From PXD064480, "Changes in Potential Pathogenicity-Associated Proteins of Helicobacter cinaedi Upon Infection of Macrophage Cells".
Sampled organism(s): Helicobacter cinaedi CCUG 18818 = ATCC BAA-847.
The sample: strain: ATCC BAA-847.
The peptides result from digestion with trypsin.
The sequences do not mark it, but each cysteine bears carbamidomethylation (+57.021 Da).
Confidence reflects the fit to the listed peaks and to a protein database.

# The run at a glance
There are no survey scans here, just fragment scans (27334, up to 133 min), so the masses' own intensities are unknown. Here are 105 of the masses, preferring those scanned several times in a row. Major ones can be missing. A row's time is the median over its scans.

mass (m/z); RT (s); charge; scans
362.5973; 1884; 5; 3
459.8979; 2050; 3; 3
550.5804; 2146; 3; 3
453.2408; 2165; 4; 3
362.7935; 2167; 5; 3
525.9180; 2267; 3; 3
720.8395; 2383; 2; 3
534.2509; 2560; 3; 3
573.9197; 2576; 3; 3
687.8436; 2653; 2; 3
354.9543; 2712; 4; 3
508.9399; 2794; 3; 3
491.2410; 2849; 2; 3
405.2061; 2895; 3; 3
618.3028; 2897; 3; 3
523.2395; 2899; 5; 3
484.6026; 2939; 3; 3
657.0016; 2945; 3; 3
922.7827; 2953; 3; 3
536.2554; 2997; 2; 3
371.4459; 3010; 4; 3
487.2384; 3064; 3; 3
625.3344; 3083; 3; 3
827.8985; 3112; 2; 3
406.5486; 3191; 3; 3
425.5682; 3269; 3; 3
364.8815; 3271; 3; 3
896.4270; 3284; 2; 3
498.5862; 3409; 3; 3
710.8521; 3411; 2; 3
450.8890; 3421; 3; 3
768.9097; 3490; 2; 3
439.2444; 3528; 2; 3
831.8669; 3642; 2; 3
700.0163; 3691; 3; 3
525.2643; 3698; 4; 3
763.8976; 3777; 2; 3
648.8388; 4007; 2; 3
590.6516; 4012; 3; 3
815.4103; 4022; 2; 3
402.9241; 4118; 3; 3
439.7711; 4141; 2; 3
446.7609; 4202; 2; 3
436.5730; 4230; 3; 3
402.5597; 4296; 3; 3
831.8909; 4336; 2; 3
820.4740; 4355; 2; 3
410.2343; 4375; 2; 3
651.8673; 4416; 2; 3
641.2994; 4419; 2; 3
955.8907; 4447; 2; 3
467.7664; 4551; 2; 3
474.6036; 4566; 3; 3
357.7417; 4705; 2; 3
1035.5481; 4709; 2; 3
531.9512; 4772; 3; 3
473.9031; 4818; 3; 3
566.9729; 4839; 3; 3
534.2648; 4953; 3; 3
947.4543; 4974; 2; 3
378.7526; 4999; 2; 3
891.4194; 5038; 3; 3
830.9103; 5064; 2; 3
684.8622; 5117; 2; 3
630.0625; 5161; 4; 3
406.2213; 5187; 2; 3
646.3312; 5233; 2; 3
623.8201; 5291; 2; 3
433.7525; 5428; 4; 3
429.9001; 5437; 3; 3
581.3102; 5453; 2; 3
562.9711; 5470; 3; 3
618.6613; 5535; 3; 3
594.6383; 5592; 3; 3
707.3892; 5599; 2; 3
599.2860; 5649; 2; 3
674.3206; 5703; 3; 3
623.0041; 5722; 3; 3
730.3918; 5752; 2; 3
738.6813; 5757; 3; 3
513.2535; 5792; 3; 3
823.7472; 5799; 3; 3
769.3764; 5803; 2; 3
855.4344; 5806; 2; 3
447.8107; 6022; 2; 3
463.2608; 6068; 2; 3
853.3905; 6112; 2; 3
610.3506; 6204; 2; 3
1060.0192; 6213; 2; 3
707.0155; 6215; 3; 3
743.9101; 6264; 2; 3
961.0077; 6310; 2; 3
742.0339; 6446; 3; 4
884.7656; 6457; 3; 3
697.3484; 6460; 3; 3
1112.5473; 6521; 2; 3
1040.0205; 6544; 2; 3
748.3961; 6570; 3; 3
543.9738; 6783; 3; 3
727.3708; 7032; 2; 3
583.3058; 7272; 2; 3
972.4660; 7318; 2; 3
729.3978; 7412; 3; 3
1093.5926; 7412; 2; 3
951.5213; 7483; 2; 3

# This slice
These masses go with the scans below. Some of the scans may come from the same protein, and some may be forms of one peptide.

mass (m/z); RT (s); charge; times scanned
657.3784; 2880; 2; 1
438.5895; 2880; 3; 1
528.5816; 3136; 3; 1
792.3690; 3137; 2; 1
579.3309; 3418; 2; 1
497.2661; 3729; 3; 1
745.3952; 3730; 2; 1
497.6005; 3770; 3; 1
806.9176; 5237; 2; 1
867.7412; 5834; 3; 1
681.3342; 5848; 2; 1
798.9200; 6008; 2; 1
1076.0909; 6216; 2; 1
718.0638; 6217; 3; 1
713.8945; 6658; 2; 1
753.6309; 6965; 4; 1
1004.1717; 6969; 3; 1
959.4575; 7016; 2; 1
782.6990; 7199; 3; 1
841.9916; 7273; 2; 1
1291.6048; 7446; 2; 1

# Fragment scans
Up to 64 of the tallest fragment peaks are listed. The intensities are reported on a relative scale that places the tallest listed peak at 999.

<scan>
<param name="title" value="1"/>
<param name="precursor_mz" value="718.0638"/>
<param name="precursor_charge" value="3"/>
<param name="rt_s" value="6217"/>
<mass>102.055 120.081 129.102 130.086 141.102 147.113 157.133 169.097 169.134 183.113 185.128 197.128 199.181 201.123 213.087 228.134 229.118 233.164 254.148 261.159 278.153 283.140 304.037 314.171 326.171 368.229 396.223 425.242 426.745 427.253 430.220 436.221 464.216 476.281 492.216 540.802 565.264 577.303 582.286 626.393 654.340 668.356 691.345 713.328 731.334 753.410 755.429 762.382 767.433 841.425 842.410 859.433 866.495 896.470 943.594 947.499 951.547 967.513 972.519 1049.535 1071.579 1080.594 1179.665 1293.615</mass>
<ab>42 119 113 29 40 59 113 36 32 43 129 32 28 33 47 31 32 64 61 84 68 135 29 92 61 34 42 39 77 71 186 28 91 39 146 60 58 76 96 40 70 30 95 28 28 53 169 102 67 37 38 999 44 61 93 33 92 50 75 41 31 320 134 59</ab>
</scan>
Top candidate: IAEIKAEPVEVIPANLGEMK isolated at M+1, 0.99
Marked peaks:
imm E 102.055
y1-H2O 129.102
y1-NH3 130.086
int. PA-CO 141.102
y1 147.113
a2 157.133
int. PA 169.097
int. PV-CO 169.134
b2 185.128
int. PV 197.128
int. VE-CO 201.123
int. NL 228.134
int. VE 229.118
y2 278.153
int. PAN 283.140
b3 314.171
int. EPV 326.171
int. IPAN 396.223
int. PVEV 425.242
b8++ 426.745
b4 427.253
y8++ 430.220
y4 464.216
b9++ 476.281
b10++ 540.802
y5 577.303
int. PANLGE 582.286
b6 626.393
y6 691.345
b7 755.429
y7 762.382
y8-H2O 841.425
y8-NH3 842.410
y8 859.433
b9 951.547
y9 972.519
y10 1071.579
b10 1080.594
b11 1179.665

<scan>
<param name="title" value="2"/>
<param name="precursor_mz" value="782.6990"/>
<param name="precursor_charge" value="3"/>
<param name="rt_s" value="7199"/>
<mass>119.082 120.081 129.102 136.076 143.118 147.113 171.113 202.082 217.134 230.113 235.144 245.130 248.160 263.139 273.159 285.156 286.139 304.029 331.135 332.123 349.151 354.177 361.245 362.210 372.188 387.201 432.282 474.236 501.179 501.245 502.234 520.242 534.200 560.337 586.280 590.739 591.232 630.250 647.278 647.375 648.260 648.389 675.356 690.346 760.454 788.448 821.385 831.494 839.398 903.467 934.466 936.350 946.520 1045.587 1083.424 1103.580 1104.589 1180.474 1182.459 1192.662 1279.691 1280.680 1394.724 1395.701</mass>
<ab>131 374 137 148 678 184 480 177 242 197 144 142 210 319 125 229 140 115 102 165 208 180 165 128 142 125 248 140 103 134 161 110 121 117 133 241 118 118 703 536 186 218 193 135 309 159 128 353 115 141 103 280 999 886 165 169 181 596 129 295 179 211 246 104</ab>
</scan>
Top candidate: TQTTLYMLLTPFCEPCNEK, 0.90
Marked peaks:
imm F 120.081
y1-H2O 129.102
imm Y 136.076
y1 147.113
b2 230.113
y3-H2O 372.188
int. EPCN 501.179
int. PFCE 534.200
y9++ 590.739
y5-NH3 630.250
y5 647.278
b6-H2O 690.346
b7-H2O 821.385
b7 839.398
b8-H2O 934.466
y7 936.350
y8 1083.424
y9 1180.474

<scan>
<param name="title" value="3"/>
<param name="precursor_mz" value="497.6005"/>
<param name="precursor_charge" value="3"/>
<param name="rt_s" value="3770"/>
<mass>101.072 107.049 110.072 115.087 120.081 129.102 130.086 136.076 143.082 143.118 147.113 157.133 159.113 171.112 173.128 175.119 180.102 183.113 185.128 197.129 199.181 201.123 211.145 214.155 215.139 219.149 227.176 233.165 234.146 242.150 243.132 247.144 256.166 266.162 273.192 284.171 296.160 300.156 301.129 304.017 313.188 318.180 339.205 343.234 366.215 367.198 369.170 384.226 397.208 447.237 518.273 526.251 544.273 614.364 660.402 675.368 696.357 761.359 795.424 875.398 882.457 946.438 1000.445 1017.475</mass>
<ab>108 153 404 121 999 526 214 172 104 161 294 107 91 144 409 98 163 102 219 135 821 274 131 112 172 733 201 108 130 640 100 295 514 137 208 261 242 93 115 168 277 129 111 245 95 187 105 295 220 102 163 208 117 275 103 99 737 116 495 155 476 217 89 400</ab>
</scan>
Top candidate: IIFVAANNEAYHK isolated at M+1, 0.99
Marked peaks:
imm H 110.072
imm F 120.081
y1-H2O 129.102
y1-NH3 130.086
imm Y 136.076
y1 147.113
a2 199.181
b2 227.176
int. VAA 242.150
y2-H2O 266.162
y2 284.171
int. FVA 318.180
y3 447.237
y4 518.273
y6 761.359
y7 875.398
y8 946.438
y9-NH3 1000.445
y9 1017.475

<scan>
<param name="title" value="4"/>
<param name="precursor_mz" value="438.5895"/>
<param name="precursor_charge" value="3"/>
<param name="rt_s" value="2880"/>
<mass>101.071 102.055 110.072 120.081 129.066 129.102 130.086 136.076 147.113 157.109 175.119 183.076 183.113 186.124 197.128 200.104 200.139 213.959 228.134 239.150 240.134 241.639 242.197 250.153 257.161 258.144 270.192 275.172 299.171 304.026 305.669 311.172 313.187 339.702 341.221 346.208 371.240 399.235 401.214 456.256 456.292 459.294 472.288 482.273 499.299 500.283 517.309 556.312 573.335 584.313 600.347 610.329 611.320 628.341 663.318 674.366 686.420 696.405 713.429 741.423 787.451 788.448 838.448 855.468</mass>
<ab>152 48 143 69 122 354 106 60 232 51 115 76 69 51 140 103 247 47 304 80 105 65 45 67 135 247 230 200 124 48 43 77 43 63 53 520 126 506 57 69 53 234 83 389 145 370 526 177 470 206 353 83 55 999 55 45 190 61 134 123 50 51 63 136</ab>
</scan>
Top candidate: RLETQINIAQK, 0.99
Marked peaks:
imm Q 101.071
imm E 102.055
y1-H2O 129.102
y1-NH3 130.086
y1 147.113
int. AQ 200.104
int. IN-CO 200.139
int. IN 228.134
b4-H2O++ 241.639
a2 242.197
y2-H2O 257.161
y2-NH3 258.144
b2 270.192
y2 275.172
int. NIA 299.171
b5-H2O++ 305.669
int. IAQ 313.187
int. INI 341.221
y3 346.208
a3 371.240
b3 399.235
y4 459.294
a4 472.288
b4-H2O 482.273
b4 500.283
y5-NH3 556.312
y5 573.335
a5 600.347
b5-H2O 610.329
b5-NH3 611.320
b5 628.341
y6 686.420
a6 713.429
b6 741.423
b7-NH3 838.448
b7 855.468

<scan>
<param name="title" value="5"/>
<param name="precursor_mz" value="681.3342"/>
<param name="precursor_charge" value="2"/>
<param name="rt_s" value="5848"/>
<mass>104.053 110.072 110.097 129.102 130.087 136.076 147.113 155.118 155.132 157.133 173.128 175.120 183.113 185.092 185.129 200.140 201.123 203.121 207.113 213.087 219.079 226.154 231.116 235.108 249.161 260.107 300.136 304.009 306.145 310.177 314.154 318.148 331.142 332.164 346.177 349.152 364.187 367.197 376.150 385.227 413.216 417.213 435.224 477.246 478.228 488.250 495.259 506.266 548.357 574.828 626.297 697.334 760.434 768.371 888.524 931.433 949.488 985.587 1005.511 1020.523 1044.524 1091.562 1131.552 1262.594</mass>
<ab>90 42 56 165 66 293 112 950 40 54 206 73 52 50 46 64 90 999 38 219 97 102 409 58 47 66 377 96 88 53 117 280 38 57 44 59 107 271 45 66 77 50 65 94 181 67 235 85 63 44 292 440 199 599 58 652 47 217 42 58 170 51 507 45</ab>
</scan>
Top candidate: VMSLYAAMQGYK, 0.99
Marked peaks:
imm M 104.053
y1-H2O 129.102
y1-NH3 130.087
imm Y 136.076
y1 147.113
int. SL-CO 173.128
int. SL-H2O 183.113
int. SL 201.123
a2 203.121
int. YA-CO 207.113
int. MS 219.079
b2 231.116
int. YA 235.108
int. MQ 260.107
b3-H2O 300.136
int. YAA 306.145
y2 310.177
int. MSL-H2O 314.154
b3 318.148
int. AMQ 331.142
int. MSL 332.164
int. SLY-H2O 346.177
int. QGY 349.152
int. SLY 364.187
y3 367.197
int. SLYA 435.224
y4-H2O 477.246
y4-NH3 478.228
y4 495.259
y5 626.297
y6 697.334
y7 768.371
y8 931.433
y9 1044.524
y10 1131.552
y11 1262.594

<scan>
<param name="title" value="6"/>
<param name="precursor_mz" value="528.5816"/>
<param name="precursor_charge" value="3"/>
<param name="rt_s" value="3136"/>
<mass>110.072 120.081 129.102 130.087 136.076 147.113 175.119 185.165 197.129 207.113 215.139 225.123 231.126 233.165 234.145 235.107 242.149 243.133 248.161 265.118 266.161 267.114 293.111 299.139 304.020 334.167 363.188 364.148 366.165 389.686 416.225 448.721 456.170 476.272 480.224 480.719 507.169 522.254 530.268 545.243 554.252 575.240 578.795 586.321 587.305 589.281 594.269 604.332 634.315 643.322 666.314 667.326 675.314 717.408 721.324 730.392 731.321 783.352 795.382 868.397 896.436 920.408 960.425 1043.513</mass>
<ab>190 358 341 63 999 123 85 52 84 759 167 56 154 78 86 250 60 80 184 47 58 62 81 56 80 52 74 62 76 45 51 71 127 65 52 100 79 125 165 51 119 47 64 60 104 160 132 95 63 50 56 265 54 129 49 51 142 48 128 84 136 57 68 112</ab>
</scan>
Top candidate: AYEIFTQHNASM[Oxidation]R, 0.99
Marked peaks:
imm H 110.072
imm F 120.081
imm Y 136.076
y1 175.119
a2 207.113
int. EI-CO 215.139
int. EI-H2O 225.123
b2 235.107
int. EI 243.133
int. YE-CO 265.118
int. YE 293.111
y6-CH4SO++ 334.167
b3 364.148
y6++ 366.165
y4-CH4SO 416.225
y8-CH4SO++ 448.721
y4 480.224
y8++ 480.719
y9-CH4SO++ 522.254
y5-CH4SO 530.268
y9-H2O++ 545.243
y9++ 554.252
y5 594.269
y11-H2O++ 666.314
y6-CH4SO 667.326
y11++ 675.314
y6 731.321
y7-CH4SO 795.382
y8-CH4SO 896.436
y8 960.425

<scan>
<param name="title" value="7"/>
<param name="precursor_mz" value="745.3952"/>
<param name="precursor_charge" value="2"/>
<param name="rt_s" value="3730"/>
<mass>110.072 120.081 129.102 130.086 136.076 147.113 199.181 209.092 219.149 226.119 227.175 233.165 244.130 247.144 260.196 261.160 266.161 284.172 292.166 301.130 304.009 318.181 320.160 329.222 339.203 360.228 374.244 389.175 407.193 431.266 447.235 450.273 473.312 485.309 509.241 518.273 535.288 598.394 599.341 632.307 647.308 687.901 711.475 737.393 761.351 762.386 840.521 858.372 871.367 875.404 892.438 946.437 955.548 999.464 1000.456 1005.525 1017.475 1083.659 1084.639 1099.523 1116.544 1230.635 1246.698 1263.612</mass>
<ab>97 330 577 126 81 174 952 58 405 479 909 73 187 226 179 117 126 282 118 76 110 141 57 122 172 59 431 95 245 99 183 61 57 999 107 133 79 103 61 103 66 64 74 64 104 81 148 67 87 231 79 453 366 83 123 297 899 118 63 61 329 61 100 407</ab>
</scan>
Top candidate: IIFVAANNEAYHK, 0.99
Marked peaks:
imm H 110.072
imm F 120.081
y1-H2O 129.102
y1-NH3 130.086
imm Y 136.076
y1 147.113
a2 199.181
int. FV-CO 219.149
b2 227.175
int. IF-CO 233.165
int. FV 247.144
int. IF 261.160
y2-H2O 266.161
y2 284.172
int. YH 301.130
int. FVA 318.181
int. IFV 360.228
b3 374.244
int. IFVA 431.266
y3 447.235
b4 473.312
y9++ 509.241
y4 518.273
y11++ 632.307
y5 647.308
y6 761.351
y7-NH3 858.372
y7 875.404
y8 946.437
y9-H2O 999.464
y9-NH3 1000.456
y9 1017.475
y10-NH3 1099.523
y10 1116.544
y11 1263.612

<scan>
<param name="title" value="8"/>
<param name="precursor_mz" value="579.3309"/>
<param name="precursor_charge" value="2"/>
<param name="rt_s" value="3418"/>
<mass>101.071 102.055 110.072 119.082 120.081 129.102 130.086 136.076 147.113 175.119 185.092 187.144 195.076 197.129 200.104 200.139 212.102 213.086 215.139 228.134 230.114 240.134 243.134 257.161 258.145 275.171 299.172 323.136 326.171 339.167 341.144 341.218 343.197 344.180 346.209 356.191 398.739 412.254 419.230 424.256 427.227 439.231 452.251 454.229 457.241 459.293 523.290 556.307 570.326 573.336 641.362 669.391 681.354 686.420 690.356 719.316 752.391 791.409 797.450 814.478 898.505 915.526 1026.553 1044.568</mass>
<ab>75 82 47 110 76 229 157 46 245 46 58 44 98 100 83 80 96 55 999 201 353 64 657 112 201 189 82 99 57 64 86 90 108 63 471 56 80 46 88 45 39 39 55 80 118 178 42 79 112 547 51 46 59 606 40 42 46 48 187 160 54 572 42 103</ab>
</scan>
Compared with scan 4, this peptide measures about 156.10 Da lighter. Shared peaks include scan 4's y1, y2, y3, y4, y5 and y6. Shifted by that mass: that scan's b3 to 243.134 (b2 here), b4 to 344.180 (b3 here).
Top candidate: LETQINIAQK, 0.99
Marked peaks:
imm Q 101.071
imm E 102.055
y1-H2O 129.102
y1-NH3 130.086
y1 147.113
int. AQ 200.104
int. IN-CO 200.139
int. TQ-H2O 212.102
a2 215.139
int. IN 228.134
int. TQ 230.114
b2 243.134
y2-H2O 257.161
y2-NH3 258.145
y2 275.171
int. NIA 299.172
b3-H2O 326.171
int. INI 341.218
int. TQI 343.197
b3 344.180
y3 346.209
int. QIN 356.191
int. INIA 412.254
int. NIAQ 427.227
b4-H2O 454.229
int. TQIN 457.241
y4 459.293
y5-NH3 556.307
p-H2O++ 570.326
y5 573.336
y6-NH3 669.391
b6-H2O 681.354
y6 686.420
y7-NH3 797.450
y7 814.478
y8-NH3 898.505
y8 915.526
y9-H2O 1026.553
y9 1044.568

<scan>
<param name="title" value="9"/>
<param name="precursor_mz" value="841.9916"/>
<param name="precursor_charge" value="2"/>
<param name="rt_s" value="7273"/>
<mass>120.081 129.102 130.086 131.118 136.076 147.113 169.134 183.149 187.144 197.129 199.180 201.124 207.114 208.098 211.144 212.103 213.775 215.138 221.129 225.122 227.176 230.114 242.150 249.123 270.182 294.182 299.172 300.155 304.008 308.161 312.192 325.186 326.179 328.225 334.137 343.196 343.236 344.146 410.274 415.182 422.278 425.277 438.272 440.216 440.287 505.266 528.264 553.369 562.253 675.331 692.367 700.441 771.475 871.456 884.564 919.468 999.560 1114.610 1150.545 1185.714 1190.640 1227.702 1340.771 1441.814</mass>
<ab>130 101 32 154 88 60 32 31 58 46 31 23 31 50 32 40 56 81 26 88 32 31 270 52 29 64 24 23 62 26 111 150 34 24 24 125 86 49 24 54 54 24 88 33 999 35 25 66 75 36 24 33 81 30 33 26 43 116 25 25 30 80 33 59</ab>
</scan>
Top candidate: LQTLIDDIAFLPPVK, 0.99
Marked peaks:
imm F 120.081
y1-H2O 129.102
y1-NH3 130.086
y1 147.113
int. PV-CO 169.134
int. LP-CO 183.149
int. TL-CO 187.144
int. PV 197.129
int. LI-CO 199.180
int. LP 211.144
int. QT-H2O 212.103
int. TL 215.138
b2-NH3 225.122
int. LI 227.176
int. QT 230.114
b2 242.150
int. PPV 294.182
int. DIA 300.155
b3-H2O 325.186
int. TLI 328.225
b3 343.196
y3 343.236
int. IDD 344.146
int. DDIA 415.182
y4-H2O 422.278
b4-H2O 438.272
y4 440.287
y5 553.369
y6 700.441
y7 771.475
y8 884.564
y10 1114.610
y11 1227.702
b12 1340.771
y13 1441.814

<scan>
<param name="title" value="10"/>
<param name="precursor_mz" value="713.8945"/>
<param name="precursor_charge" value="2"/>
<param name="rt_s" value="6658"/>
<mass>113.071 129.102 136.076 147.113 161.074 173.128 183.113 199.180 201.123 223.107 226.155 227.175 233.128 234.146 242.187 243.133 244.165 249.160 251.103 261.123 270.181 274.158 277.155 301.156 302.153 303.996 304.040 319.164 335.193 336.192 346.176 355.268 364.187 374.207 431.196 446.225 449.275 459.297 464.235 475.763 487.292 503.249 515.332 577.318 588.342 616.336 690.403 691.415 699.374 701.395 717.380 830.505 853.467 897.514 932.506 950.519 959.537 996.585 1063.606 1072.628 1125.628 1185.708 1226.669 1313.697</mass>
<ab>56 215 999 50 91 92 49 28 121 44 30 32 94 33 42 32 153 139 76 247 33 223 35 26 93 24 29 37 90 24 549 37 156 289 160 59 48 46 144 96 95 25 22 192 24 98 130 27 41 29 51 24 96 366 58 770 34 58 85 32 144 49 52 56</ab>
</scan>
Top candidate: ISYLPYIIETSK, 0.99
Marked peaks:
y1-H2O 129.102
imm Y 136.076
y1 147.113
a2 173.128
b2-H2O 183.113
int. II-CO 199.180
b2 201.123
int. SY-CO 223.107
int. II 227.175
int. PY-CO 233.128
y2 234.146
int. IE 243.133
int. YL-CO 249.160
int. SY 251.103
int. PY 261.123
int. YL 277.155
y3 335.193
a3 336.192
b3-H2O 346.176
b3 364.187
int. YLP 374.207
y4-H2O 446.225
y4 464.235
y8++ 475.763
int. LPYI 487.292
y5 577.318
int. PYIIE 616.336
y6 690.403
int. PYIIET 717.380
y7 853.467
y8-H2O 932.506
y8 950.519
y9 1063.606
y10 1226.669
y11 1313.697

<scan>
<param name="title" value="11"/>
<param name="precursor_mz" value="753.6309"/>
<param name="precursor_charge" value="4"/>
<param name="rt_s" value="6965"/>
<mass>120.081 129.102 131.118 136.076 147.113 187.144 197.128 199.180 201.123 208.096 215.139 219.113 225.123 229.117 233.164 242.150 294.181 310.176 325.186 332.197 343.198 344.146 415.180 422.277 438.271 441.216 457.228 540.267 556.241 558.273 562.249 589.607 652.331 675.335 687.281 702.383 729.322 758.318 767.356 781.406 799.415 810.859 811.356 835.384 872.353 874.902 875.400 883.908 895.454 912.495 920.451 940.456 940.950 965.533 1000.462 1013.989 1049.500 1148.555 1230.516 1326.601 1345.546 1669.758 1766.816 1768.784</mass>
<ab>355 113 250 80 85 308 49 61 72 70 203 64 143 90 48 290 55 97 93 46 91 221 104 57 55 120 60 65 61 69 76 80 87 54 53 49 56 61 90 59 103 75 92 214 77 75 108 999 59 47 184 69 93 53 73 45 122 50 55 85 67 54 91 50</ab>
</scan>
Top candidate: LQTLIDDIAFLPPVKDDDKNAMDMYK isolated at M+2, 0.99
Marked peaks:
imm F 120.081
y1-H2O 129.102
imm Y 136.076
y1 147.113
int. TL-CO 187.144
int. PV 197.128
int. ID-CO 201.123
int. TL 215.139
int. AF 219.113
b2-NH3 225.123
int. ID 229.117
b2 242.150
int. PPV 294.181
y2 310.176
b3-H2O 325.186
int. IAF 332.197
b3 343.198
y5++ 344.146
int. DDIA 415.180
int. PPVK 422.277
b4-H2O 438.271
y3 441.216
int. LIDD 457.228
y4 556.241
y15+++ 589.607
int. PPVKDD 652.331
y5 687.281
y6 758.318
b7-H2O 781.406
b7 799.415
y14++ 835.384
y7 872.353
y15-H2O++ 874.902
y15-NH3++ 875.400
y15++ 883.908
b8 912.495
y16++ 940.456
y16++ 13C 940.950
b9-H2O 965.533
y8 1000.462
y17++ 1013.989
y18++ 1049.500
y10 1230.516
y11 1345.546
y14 1669.758
y15 1766.816

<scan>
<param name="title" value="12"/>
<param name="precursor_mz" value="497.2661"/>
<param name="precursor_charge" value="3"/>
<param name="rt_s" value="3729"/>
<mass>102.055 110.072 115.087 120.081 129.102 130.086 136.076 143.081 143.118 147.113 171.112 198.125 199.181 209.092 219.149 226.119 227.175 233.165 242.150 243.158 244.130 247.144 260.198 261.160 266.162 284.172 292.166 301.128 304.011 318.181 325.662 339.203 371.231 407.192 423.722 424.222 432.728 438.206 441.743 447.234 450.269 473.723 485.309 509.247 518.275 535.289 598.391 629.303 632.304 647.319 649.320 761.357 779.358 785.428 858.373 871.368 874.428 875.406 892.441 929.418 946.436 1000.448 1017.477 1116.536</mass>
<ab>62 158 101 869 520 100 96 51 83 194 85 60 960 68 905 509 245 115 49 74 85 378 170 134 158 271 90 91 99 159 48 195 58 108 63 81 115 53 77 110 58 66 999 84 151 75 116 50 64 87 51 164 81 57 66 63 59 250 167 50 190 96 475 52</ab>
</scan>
The same neutral mass as scan 7, at another charge and at about the same time. Recurring here: that scan's y5, y6, y7, y8, y9, y9++, y10 and y11++.
Top candidate: IIFVAANNEAYHK, 0.99
Marked peaks:
imm E 102.055
imm H 110.072
int. AA-CO 115.087
imm F 120.081
y1-H2O 129.102
y1-NH3 130.086
imm Y 136.076
int. AA 143.081
int. VA-CO 143.118
y1 147.113
int. VA 171.112
a2 199.181
int. FV-CO 219.149
b2 227.175
int. IF-CO 233.165
int. VAA 242.150
int. FV 247.144
int. IF 261.160
y2-H2O 266.162
y2 284.172
int. YH 301.128
int. FVA 318.181
y7++ 438.206
y3 447.234
y8++ 473.723
y9++ 509.247
y4 518.275
y5-H2O 629.303
y11++ 632.304
y5 647.319
y6 761.357
y7-NH3 858.373
y7 875.406
y8-NH3 929.418
y8 946.436
y9-NH3 1000.448
y9 1017.477
y10 1116.536

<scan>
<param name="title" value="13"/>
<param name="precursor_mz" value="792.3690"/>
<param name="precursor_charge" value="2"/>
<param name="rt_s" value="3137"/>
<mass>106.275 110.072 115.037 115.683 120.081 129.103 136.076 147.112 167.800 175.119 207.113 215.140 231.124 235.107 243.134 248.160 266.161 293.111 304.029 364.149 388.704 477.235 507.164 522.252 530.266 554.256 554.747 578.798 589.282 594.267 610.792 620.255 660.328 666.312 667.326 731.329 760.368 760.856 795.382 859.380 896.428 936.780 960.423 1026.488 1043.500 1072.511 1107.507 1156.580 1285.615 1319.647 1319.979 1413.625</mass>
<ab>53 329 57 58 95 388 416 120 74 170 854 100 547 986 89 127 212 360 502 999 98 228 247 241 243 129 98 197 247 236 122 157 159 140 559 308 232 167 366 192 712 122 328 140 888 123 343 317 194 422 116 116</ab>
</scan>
The same neutral mass as scan 6, at another charge and at about the same time. Recurring here: scan 6's b2, b3, y1, y5, y6, y8 and y9++.
Top candidate: AYEIFTQHNASM[Oxidation]R, 0.99
Marked peaks:
imm H 110.072
imm F 120.081
imm Y 136.076
y1 175.119
a2 207.113
b2 235.107
b3 364.149
b4 477.235
y9-CH4SO++ 522.252
y5-CH4SO 530.266
y9++ 554.256
y10-CH4SO++ 578.798
y5 594.267
y10++ 610.792
y11-H2O++ 666.312
y6-CH4SO 667.326
y6 731.329
p-CH4SO++ 760.368
y7-CH4SO 795.382
y7 859.380
y8 960.423
y9-CH4SO 1043.500
y9 1107.507
y10-CH4SO 1156.580

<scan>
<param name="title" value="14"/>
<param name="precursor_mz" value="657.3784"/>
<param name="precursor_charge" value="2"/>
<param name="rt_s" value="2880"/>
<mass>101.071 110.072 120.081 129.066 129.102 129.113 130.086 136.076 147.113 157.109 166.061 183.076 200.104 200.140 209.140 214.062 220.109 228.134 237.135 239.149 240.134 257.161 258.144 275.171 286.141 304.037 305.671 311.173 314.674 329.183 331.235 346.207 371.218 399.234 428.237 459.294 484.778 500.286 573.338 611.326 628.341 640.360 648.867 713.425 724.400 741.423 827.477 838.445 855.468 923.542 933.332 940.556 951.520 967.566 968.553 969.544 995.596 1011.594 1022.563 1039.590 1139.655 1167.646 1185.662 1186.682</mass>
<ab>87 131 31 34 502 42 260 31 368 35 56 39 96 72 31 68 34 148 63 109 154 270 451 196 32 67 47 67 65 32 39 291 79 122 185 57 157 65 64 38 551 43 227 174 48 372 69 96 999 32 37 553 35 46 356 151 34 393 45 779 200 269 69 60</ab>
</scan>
Same neutral mass as scan 4, in a different charge state and at about the same time. Shared peaks include scan 4's b5, b6, b7, y1, y2, y3, y4 and y5.
Top candidate: RLETQINIAQK, 0.99
Marked peaks:
imm Q 101.071
y1-H2O 129.102
a1 129.113
y1-NH3 130.086
y1 147.113
int. AQ 200.104
int. IN-CO 200.140
int. IN 228.134
y2-H2O 257.161
y2-NH3 258.144
y2 275.171
b5-H2O++ 305.671
b5++ 314.674
y3-NH3 329.183
y3 346.207
b6++ 371.218
b3 399.234
b7++ 428.237
y4 459.294
b8++ 484.778
b4 500.286
y5 573.338
b5 628.341
p-NH3++ 648.867
b6-NH3 724.400
b6 741.423
a7 827.477
b7-NH3 838.445
b7 855.468
a8 940.556
b8-NH3 951.520
b8 968.553
a9 1011.594
b9-NH3 1022.563
b9 1039.590
a10 1139.655
b10 1167.646

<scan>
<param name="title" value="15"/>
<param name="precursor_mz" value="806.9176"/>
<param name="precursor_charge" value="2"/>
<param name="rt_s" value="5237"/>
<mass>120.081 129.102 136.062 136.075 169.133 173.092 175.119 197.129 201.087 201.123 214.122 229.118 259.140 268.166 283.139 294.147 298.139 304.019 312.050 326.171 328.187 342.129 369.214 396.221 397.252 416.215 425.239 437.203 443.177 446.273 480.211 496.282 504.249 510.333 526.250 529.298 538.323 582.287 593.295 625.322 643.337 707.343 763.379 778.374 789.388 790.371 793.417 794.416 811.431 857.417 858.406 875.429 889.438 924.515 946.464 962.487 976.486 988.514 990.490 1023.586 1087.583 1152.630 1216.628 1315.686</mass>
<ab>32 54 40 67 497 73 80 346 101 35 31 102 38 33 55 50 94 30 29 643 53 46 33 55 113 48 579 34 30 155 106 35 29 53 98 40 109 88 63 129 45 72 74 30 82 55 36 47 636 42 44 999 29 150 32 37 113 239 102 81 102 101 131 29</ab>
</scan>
Top candidate: AEPVEVIPANLGEM[Oxidation]K, 0.99
Marked peaks:
y1-H2O 129.102
a2 173.092
b2 201.087
int. PAN 283.139
y2 294.147
b3 298.139
int. EPV 326.171
int. VEV 328.187
int. IPAN 396.221
y4-CH4SO 416.215
int. PVEV 425.239
y4 480.211
b5 526.250
y5-CH4SO 529.298
int. PVEVI 538.323
int. PANLGE 582.287
y5 593.295
b6 625.322
y6-CH4SO 643.337
y6 707.343
y7 778.374
y8-CH4SO 811.431
y8-H2O 857.417
y8-NH3 858.406
y8 875.429
y9-CH4SO 924.515
y9 988.514
y10-CH4SO 1023.586
y10 1087.583
y11-CH4SO 1152.630
y11 1216.628
y12 1315.686

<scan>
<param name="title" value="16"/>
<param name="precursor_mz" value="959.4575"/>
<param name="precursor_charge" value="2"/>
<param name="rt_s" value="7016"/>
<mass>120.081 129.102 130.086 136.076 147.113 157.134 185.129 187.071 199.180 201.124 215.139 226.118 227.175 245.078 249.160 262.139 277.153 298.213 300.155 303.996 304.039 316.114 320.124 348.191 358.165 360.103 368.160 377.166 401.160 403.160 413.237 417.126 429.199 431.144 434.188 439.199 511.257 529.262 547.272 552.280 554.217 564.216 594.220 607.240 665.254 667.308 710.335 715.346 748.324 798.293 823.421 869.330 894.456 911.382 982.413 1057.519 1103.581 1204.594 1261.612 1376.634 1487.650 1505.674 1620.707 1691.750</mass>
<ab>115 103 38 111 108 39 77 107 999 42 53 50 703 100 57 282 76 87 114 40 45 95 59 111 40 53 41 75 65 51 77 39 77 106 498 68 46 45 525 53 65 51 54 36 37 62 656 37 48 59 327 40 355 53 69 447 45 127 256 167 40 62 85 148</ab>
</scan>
Top candidate: ILADEDGFYALYLGDDK, 0.99
Marked peaks:
imm F 120.081
y1-H2O 129.102
y1-NH3 130.086
imm Y 136.076
y1 147.113
int. LA-CO 157.134
int. LA 185.129
int. AD 187.071
a2 199.180
b2 227.175
int. DE 245.078
int. LY-CO 249.160
y2 262.139
int. LY 277.153
b3 298.213
int. LAD 300.155
int. ADE 316.114
int. DGF 320.124
int. YAL 348.191
int. DED 360.103
int. GFY 368.160
y3 377.166
b4 413.237
int. DEDG 417.126
int. LADE 429.199
int. ADED 431.144
y4 434.188
int. GFYA 439.199
int. YALY 511.257
y9++ 529.262
y5 547.272
y6 710.335
y7 823.421
y8 894.456
y9 1057.519
y10 1204.594
y11 1261.612
y12 1376.634
y13 1505.674
y14 1620.707
y15 1691.750

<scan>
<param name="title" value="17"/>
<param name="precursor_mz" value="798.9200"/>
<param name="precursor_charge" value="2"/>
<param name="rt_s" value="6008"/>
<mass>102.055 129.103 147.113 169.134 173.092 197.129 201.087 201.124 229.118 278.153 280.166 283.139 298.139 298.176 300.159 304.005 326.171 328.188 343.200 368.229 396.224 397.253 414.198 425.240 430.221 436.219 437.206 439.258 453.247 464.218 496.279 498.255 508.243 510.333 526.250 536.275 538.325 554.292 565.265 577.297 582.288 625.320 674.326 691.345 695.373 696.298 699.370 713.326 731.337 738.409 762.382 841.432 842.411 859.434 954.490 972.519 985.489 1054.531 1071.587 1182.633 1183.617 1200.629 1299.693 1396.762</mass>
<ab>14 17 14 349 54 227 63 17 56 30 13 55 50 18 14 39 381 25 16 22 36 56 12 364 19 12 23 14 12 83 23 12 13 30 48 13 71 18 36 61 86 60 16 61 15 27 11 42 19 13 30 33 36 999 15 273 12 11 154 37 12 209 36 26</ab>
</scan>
Against scan 15, this peptide measures about 16.00 Da lighter. The peaks in common include scan 15's b2, b3, b5 and b6. Shifted by that mass: that scan's y2 to 278.153, y4 to 464.218, y5 to 577.297, y6 to 691.345, y7 to 762.382.
Top candidate: AEPVEVIPANLGEMK, 0.99
Marked peaks:
imm E 102.055
y1-H2O 129.103
y1 147.113
int. PV-CO 169.134
a2 173.092
int. PV 197.129
b2 201.087
int. VE-CO 201.124
int. VE 229.118
y2 278.153
int. PAN 283.139
b3 298.139
int. EPV 326.171
int. VEV 328.188
int. IPAN 396.224
int. NLGE 414.198
int. PVEV 425.240
y8++ 430.221
int. EVIP 439.258
int. PANLG 453.247
y4 464.218
a5 498.255
b5-H2O 508.243
b5 526.250
int. PVEVI 538.325
y5 577.297
int. PANLGE 582.288
b6 625.320
y6 691.345
b7 738.409
y7 762.382
y8-H2O 841.432
y8-NH3 842.411
y8 859.434
y9 972.519
y10 1071.587
y11 1200.629
y12 1299.693
y13 1396.762

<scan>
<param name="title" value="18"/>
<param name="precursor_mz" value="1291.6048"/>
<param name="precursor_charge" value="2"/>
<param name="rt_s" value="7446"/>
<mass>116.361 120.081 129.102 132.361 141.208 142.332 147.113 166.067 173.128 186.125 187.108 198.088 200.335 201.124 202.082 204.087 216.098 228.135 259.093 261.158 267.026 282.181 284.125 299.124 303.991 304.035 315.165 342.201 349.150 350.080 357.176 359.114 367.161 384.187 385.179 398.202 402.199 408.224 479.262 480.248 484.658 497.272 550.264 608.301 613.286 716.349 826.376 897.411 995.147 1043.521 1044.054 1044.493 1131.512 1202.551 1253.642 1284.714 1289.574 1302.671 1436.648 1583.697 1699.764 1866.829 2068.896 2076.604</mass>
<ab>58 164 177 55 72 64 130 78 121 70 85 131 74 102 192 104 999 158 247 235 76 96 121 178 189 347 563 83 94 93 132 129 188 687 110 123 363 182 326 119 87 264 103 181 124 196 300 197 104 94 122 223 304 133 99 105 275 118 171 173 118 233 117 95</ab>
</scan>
Top candidate: TNVSINSPADFFSASFASMEAFNK, 0.99
Marked peaks:
imm F 120.081
y1-H2O 129.102
y1 147.113
int. SI-CO 173.128
int. VS 187.108
b2-H2O 198.088
int. SI 201.124
int. NS 202.082
b2 216.098
int. IN 228.135
y2 261.158
int. PAD 284.125
b3 315.165
b4-H2O 384.187
b4-NH3 385.179
b4 402.199
y3 408.224
y4 479.262
b5-H2O 497.272
y5 608.301
b7 716.349
y7 826.376
y8 897.411
y9 1044.493
y10 1131.512
y11 1202.551
y12 1289.574
y13 1436.648
y14 1583.697
y17 1866.829

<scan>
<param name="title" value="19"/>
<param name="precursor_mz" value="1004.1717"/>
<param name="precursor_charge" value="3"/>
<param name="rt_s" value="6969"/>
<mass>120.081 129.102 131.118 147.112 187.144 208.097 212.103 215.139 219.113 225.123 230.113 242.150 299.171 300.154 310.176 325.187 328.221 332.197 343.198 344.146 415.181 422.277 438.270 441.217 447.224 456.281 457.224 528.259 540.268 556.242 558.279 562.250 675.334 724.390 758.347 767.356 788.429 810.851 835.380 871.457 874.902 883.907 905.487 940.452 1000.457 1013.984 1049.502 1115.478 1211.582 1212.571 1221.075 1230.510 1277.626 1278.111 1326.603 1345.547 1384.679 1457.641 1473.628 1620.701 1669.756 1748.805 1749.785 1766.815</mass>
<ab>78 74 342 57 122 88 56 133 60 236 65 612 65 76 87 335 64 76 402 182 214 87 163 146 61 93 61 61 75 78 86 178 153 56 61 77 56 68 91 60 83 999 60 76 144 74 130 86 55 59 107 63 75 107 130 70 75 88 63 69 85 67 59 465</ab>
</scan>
Top candidate: LQTLIDDIAFLPPVKDDDKNAMDMYK isolated at M+1, 0.99
Marked peaks:
imm F 120.081
y1-H2O 129.102
y1 147.112
int. TL-CO 187.144
int. QT-H2O 212.103
int. TL 215.139
int. AF 219.113
b2-NH3 225.123
int. QT 230.113
b2 242.150
int. DIA 300.154
y2 310.176
b3-H2O 325.187
int. TLI 328.221
int. IAF 332.197
b3 343.198
y5++ 344.146
int. DDIA 415.181
int. PPVK 422.277
b4-H2O 438.270
y3 441.217
int. DIAF 447.224
b4 456.281
y4 556.242
y14++ 835.380
y15-H2O++ 874.902
y15++ 883.907
y16++ 940.452
y8 1000.457
y17++ 1013.984
y18++ 1049.502
y9 1115.478
y21++ 1221.075
y10 1230.510
y11 1345.547
y24++ 1384.679
y12 1473.628
y14 1669.756
y15-H2O 1748.805
y15-NH3 1749.785
y15 1766.815

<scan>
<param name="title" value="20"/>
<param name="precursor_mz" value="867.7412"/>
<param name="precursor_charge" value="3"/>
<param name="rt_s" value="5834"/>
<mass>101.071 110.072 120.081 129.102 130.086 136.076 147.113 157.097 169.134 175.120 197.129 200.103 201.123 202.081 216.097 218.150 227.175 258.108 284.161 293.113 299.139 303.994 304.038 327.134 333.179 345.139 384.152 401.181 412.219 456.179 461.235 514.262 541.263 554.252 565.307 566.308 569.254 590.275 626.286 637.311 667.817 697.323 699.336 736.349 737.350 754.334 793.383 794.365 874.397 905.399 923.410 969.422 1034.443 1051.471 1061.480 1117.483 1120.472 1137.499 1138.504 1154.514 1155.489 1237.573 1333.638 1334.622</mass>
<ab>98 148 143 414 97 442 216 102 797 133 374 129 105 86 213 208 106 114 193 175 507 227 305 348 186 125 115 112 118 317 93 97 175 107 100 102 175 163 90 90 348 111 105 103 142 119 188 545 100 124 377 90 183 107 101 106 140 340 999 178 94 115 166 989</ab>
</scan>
Top candidate: no reliable match

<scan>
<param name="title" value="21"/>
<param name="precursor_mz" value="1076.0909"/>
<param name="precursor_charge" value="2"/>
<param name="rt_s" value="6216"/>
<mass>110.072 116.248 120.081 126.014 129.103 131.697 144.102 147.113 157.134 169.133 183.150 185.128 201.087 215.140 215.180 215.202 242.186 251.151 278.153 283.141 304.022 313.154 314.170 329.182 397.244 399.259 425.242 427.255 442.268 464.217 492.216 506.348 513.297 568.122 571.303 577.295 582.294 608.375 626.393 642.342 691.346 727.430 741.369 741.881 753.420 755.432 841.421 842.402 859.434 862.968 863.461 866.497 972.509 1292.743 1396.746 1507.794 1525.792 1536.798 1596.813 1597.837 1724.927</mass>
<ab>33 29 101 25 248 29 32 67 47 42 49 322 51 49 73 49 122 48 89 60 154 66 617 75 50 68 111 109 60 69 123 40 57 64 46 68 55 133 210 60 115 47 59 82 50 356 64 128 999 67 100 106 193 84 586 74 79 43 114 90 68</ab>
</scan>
Relative to scan 17, this peptide measures about 554.34 Da heavier. Recurring here: scan 17's y1, y2, y4, y5, y6, y8, y9 and y13. Moved by the same mass: that scan's b2 to 755.432 (b7 here), b7 to 1292.743 (b12 here).
Top candidate: IAEIKAEPVEVIPANLGEMK, 0.99
Marked peaks:
y1-H2O 129.103
y1 147.113
a2 157.134
b2 185.128
int. AE 201.087
int. IK 242.186
y2 278.153
int. PAN 283.141
b3 314.170
int. KAE 329.182
a4 399.259
int. PVEV 425.242
b4 427.255
int. AEIK 442.268
y4 464.217
y5 577.295
b6-H2O 608.375
b6 626.393
y6 691.346
a7 727.430
b7 755.432
y8-H2O 841.421
y8-NH3 842.402
y8 859.434
y16++ 862.968
y9 972.509
b12 1292.743
y13 1396.746
y14-H2O 1507.794
y14 1525.792
y15 1596.813
y16 1724.927

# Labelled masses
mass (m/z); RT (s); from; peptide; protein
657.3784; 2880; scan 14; RLETQINIAQK; Disulfide isomerase (A0ABN0B9L3)
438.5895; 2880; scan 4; RLETQINIAQK; Disulfide isomerase (A0ABN0B9L3)
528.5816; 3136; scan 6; AYEIFTQHNASM[Oxidation]R; Disulfide isomerase (A0ABN0B9L3)
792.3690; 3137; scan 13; AYEIFTQHNASM[Oxidation]R; Disulfide isomerase (A0ABN0B9L3)
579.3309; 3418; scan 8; LETQINIAQK; Disulfide isomerase (A0ABN0B9L3)
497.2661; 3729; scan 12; IIFVAANNEAYHK; Disulfide isomerase (A0ABN0B9L3)
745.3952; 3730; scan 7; IIFVAANNEAYHK; Disulfide isomerase (A0ABN0B9L3)
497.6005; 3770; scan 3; IIFVAANNEAYHK isolated at M+1; Disulfide isomerase (A0ABN0B9L3)
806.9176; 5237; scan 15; AEPVEVIPANLGEM[Oxidation]K; Disulfide isomerase (A0ABN0B9L3)
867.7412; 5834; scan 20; unlabelled; -
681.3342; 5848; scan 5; VMSLYAAMQGYK; Disulfide isomerase (A0ABN0B9L3)
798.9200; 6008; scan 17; AEPVEVIPANLGEMK; Disulfide isomerase (A0ABN0B9L3)
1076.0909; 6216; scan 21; IAEIKAEPVEVIPANLGEMK; Disulfide isomerase (A0ABN0B9L3)
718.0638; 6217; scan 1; IAEIKAEPVEVIPANLGEMK isolated at M+1; Disulfide isomerase (A0ABN0B9L3)
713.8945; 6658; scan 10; ISYLPYIIETSK; Disulfide isomerase (A0ABN0B9L3)
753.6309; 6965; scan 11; LQTLIDDIAFLPPVKDDDKNAMDMYK isolated at M+2; Disulfide isomerase (A0ABN0B9L3)
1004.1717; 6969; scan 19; LQTLIDDIAFLPPVKDDDKNAMDMYK isolated at M+1; Disulfide isomerase (A0ABN0B9L3)
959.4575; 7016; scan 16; ILADEDGFYALYLGDDK; Disulfide isomerase (A0ABN0B9L3)
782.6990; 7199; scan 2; TQTTLYMLLTPFCEPCNEK; Disulfide isomerase (A0ABN0B9L3)
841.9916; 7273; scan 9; LQTLIDDIAFLPPVK; Disulfide isomerase (A0ABN0B9L3)
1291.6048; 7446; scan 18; TNVSINSPADFFSASFASMEAFNK; Disulfide isomerase (A0ABN0B9L3)

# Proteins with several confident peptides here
- Scans 1, 2, 3, 4, 5, 6, 7, 8, 9, 10, 11, 12, 13, 14, 15, 16, 17, 18, 19 and 21: 13 peptides of Disulfide isomerase (HCCG_00813, A0ABN0B9L3). These scans cover residues 36-66, 69-122, 146-164, 179-203, 214-239 and 246-257 of its 257 residues.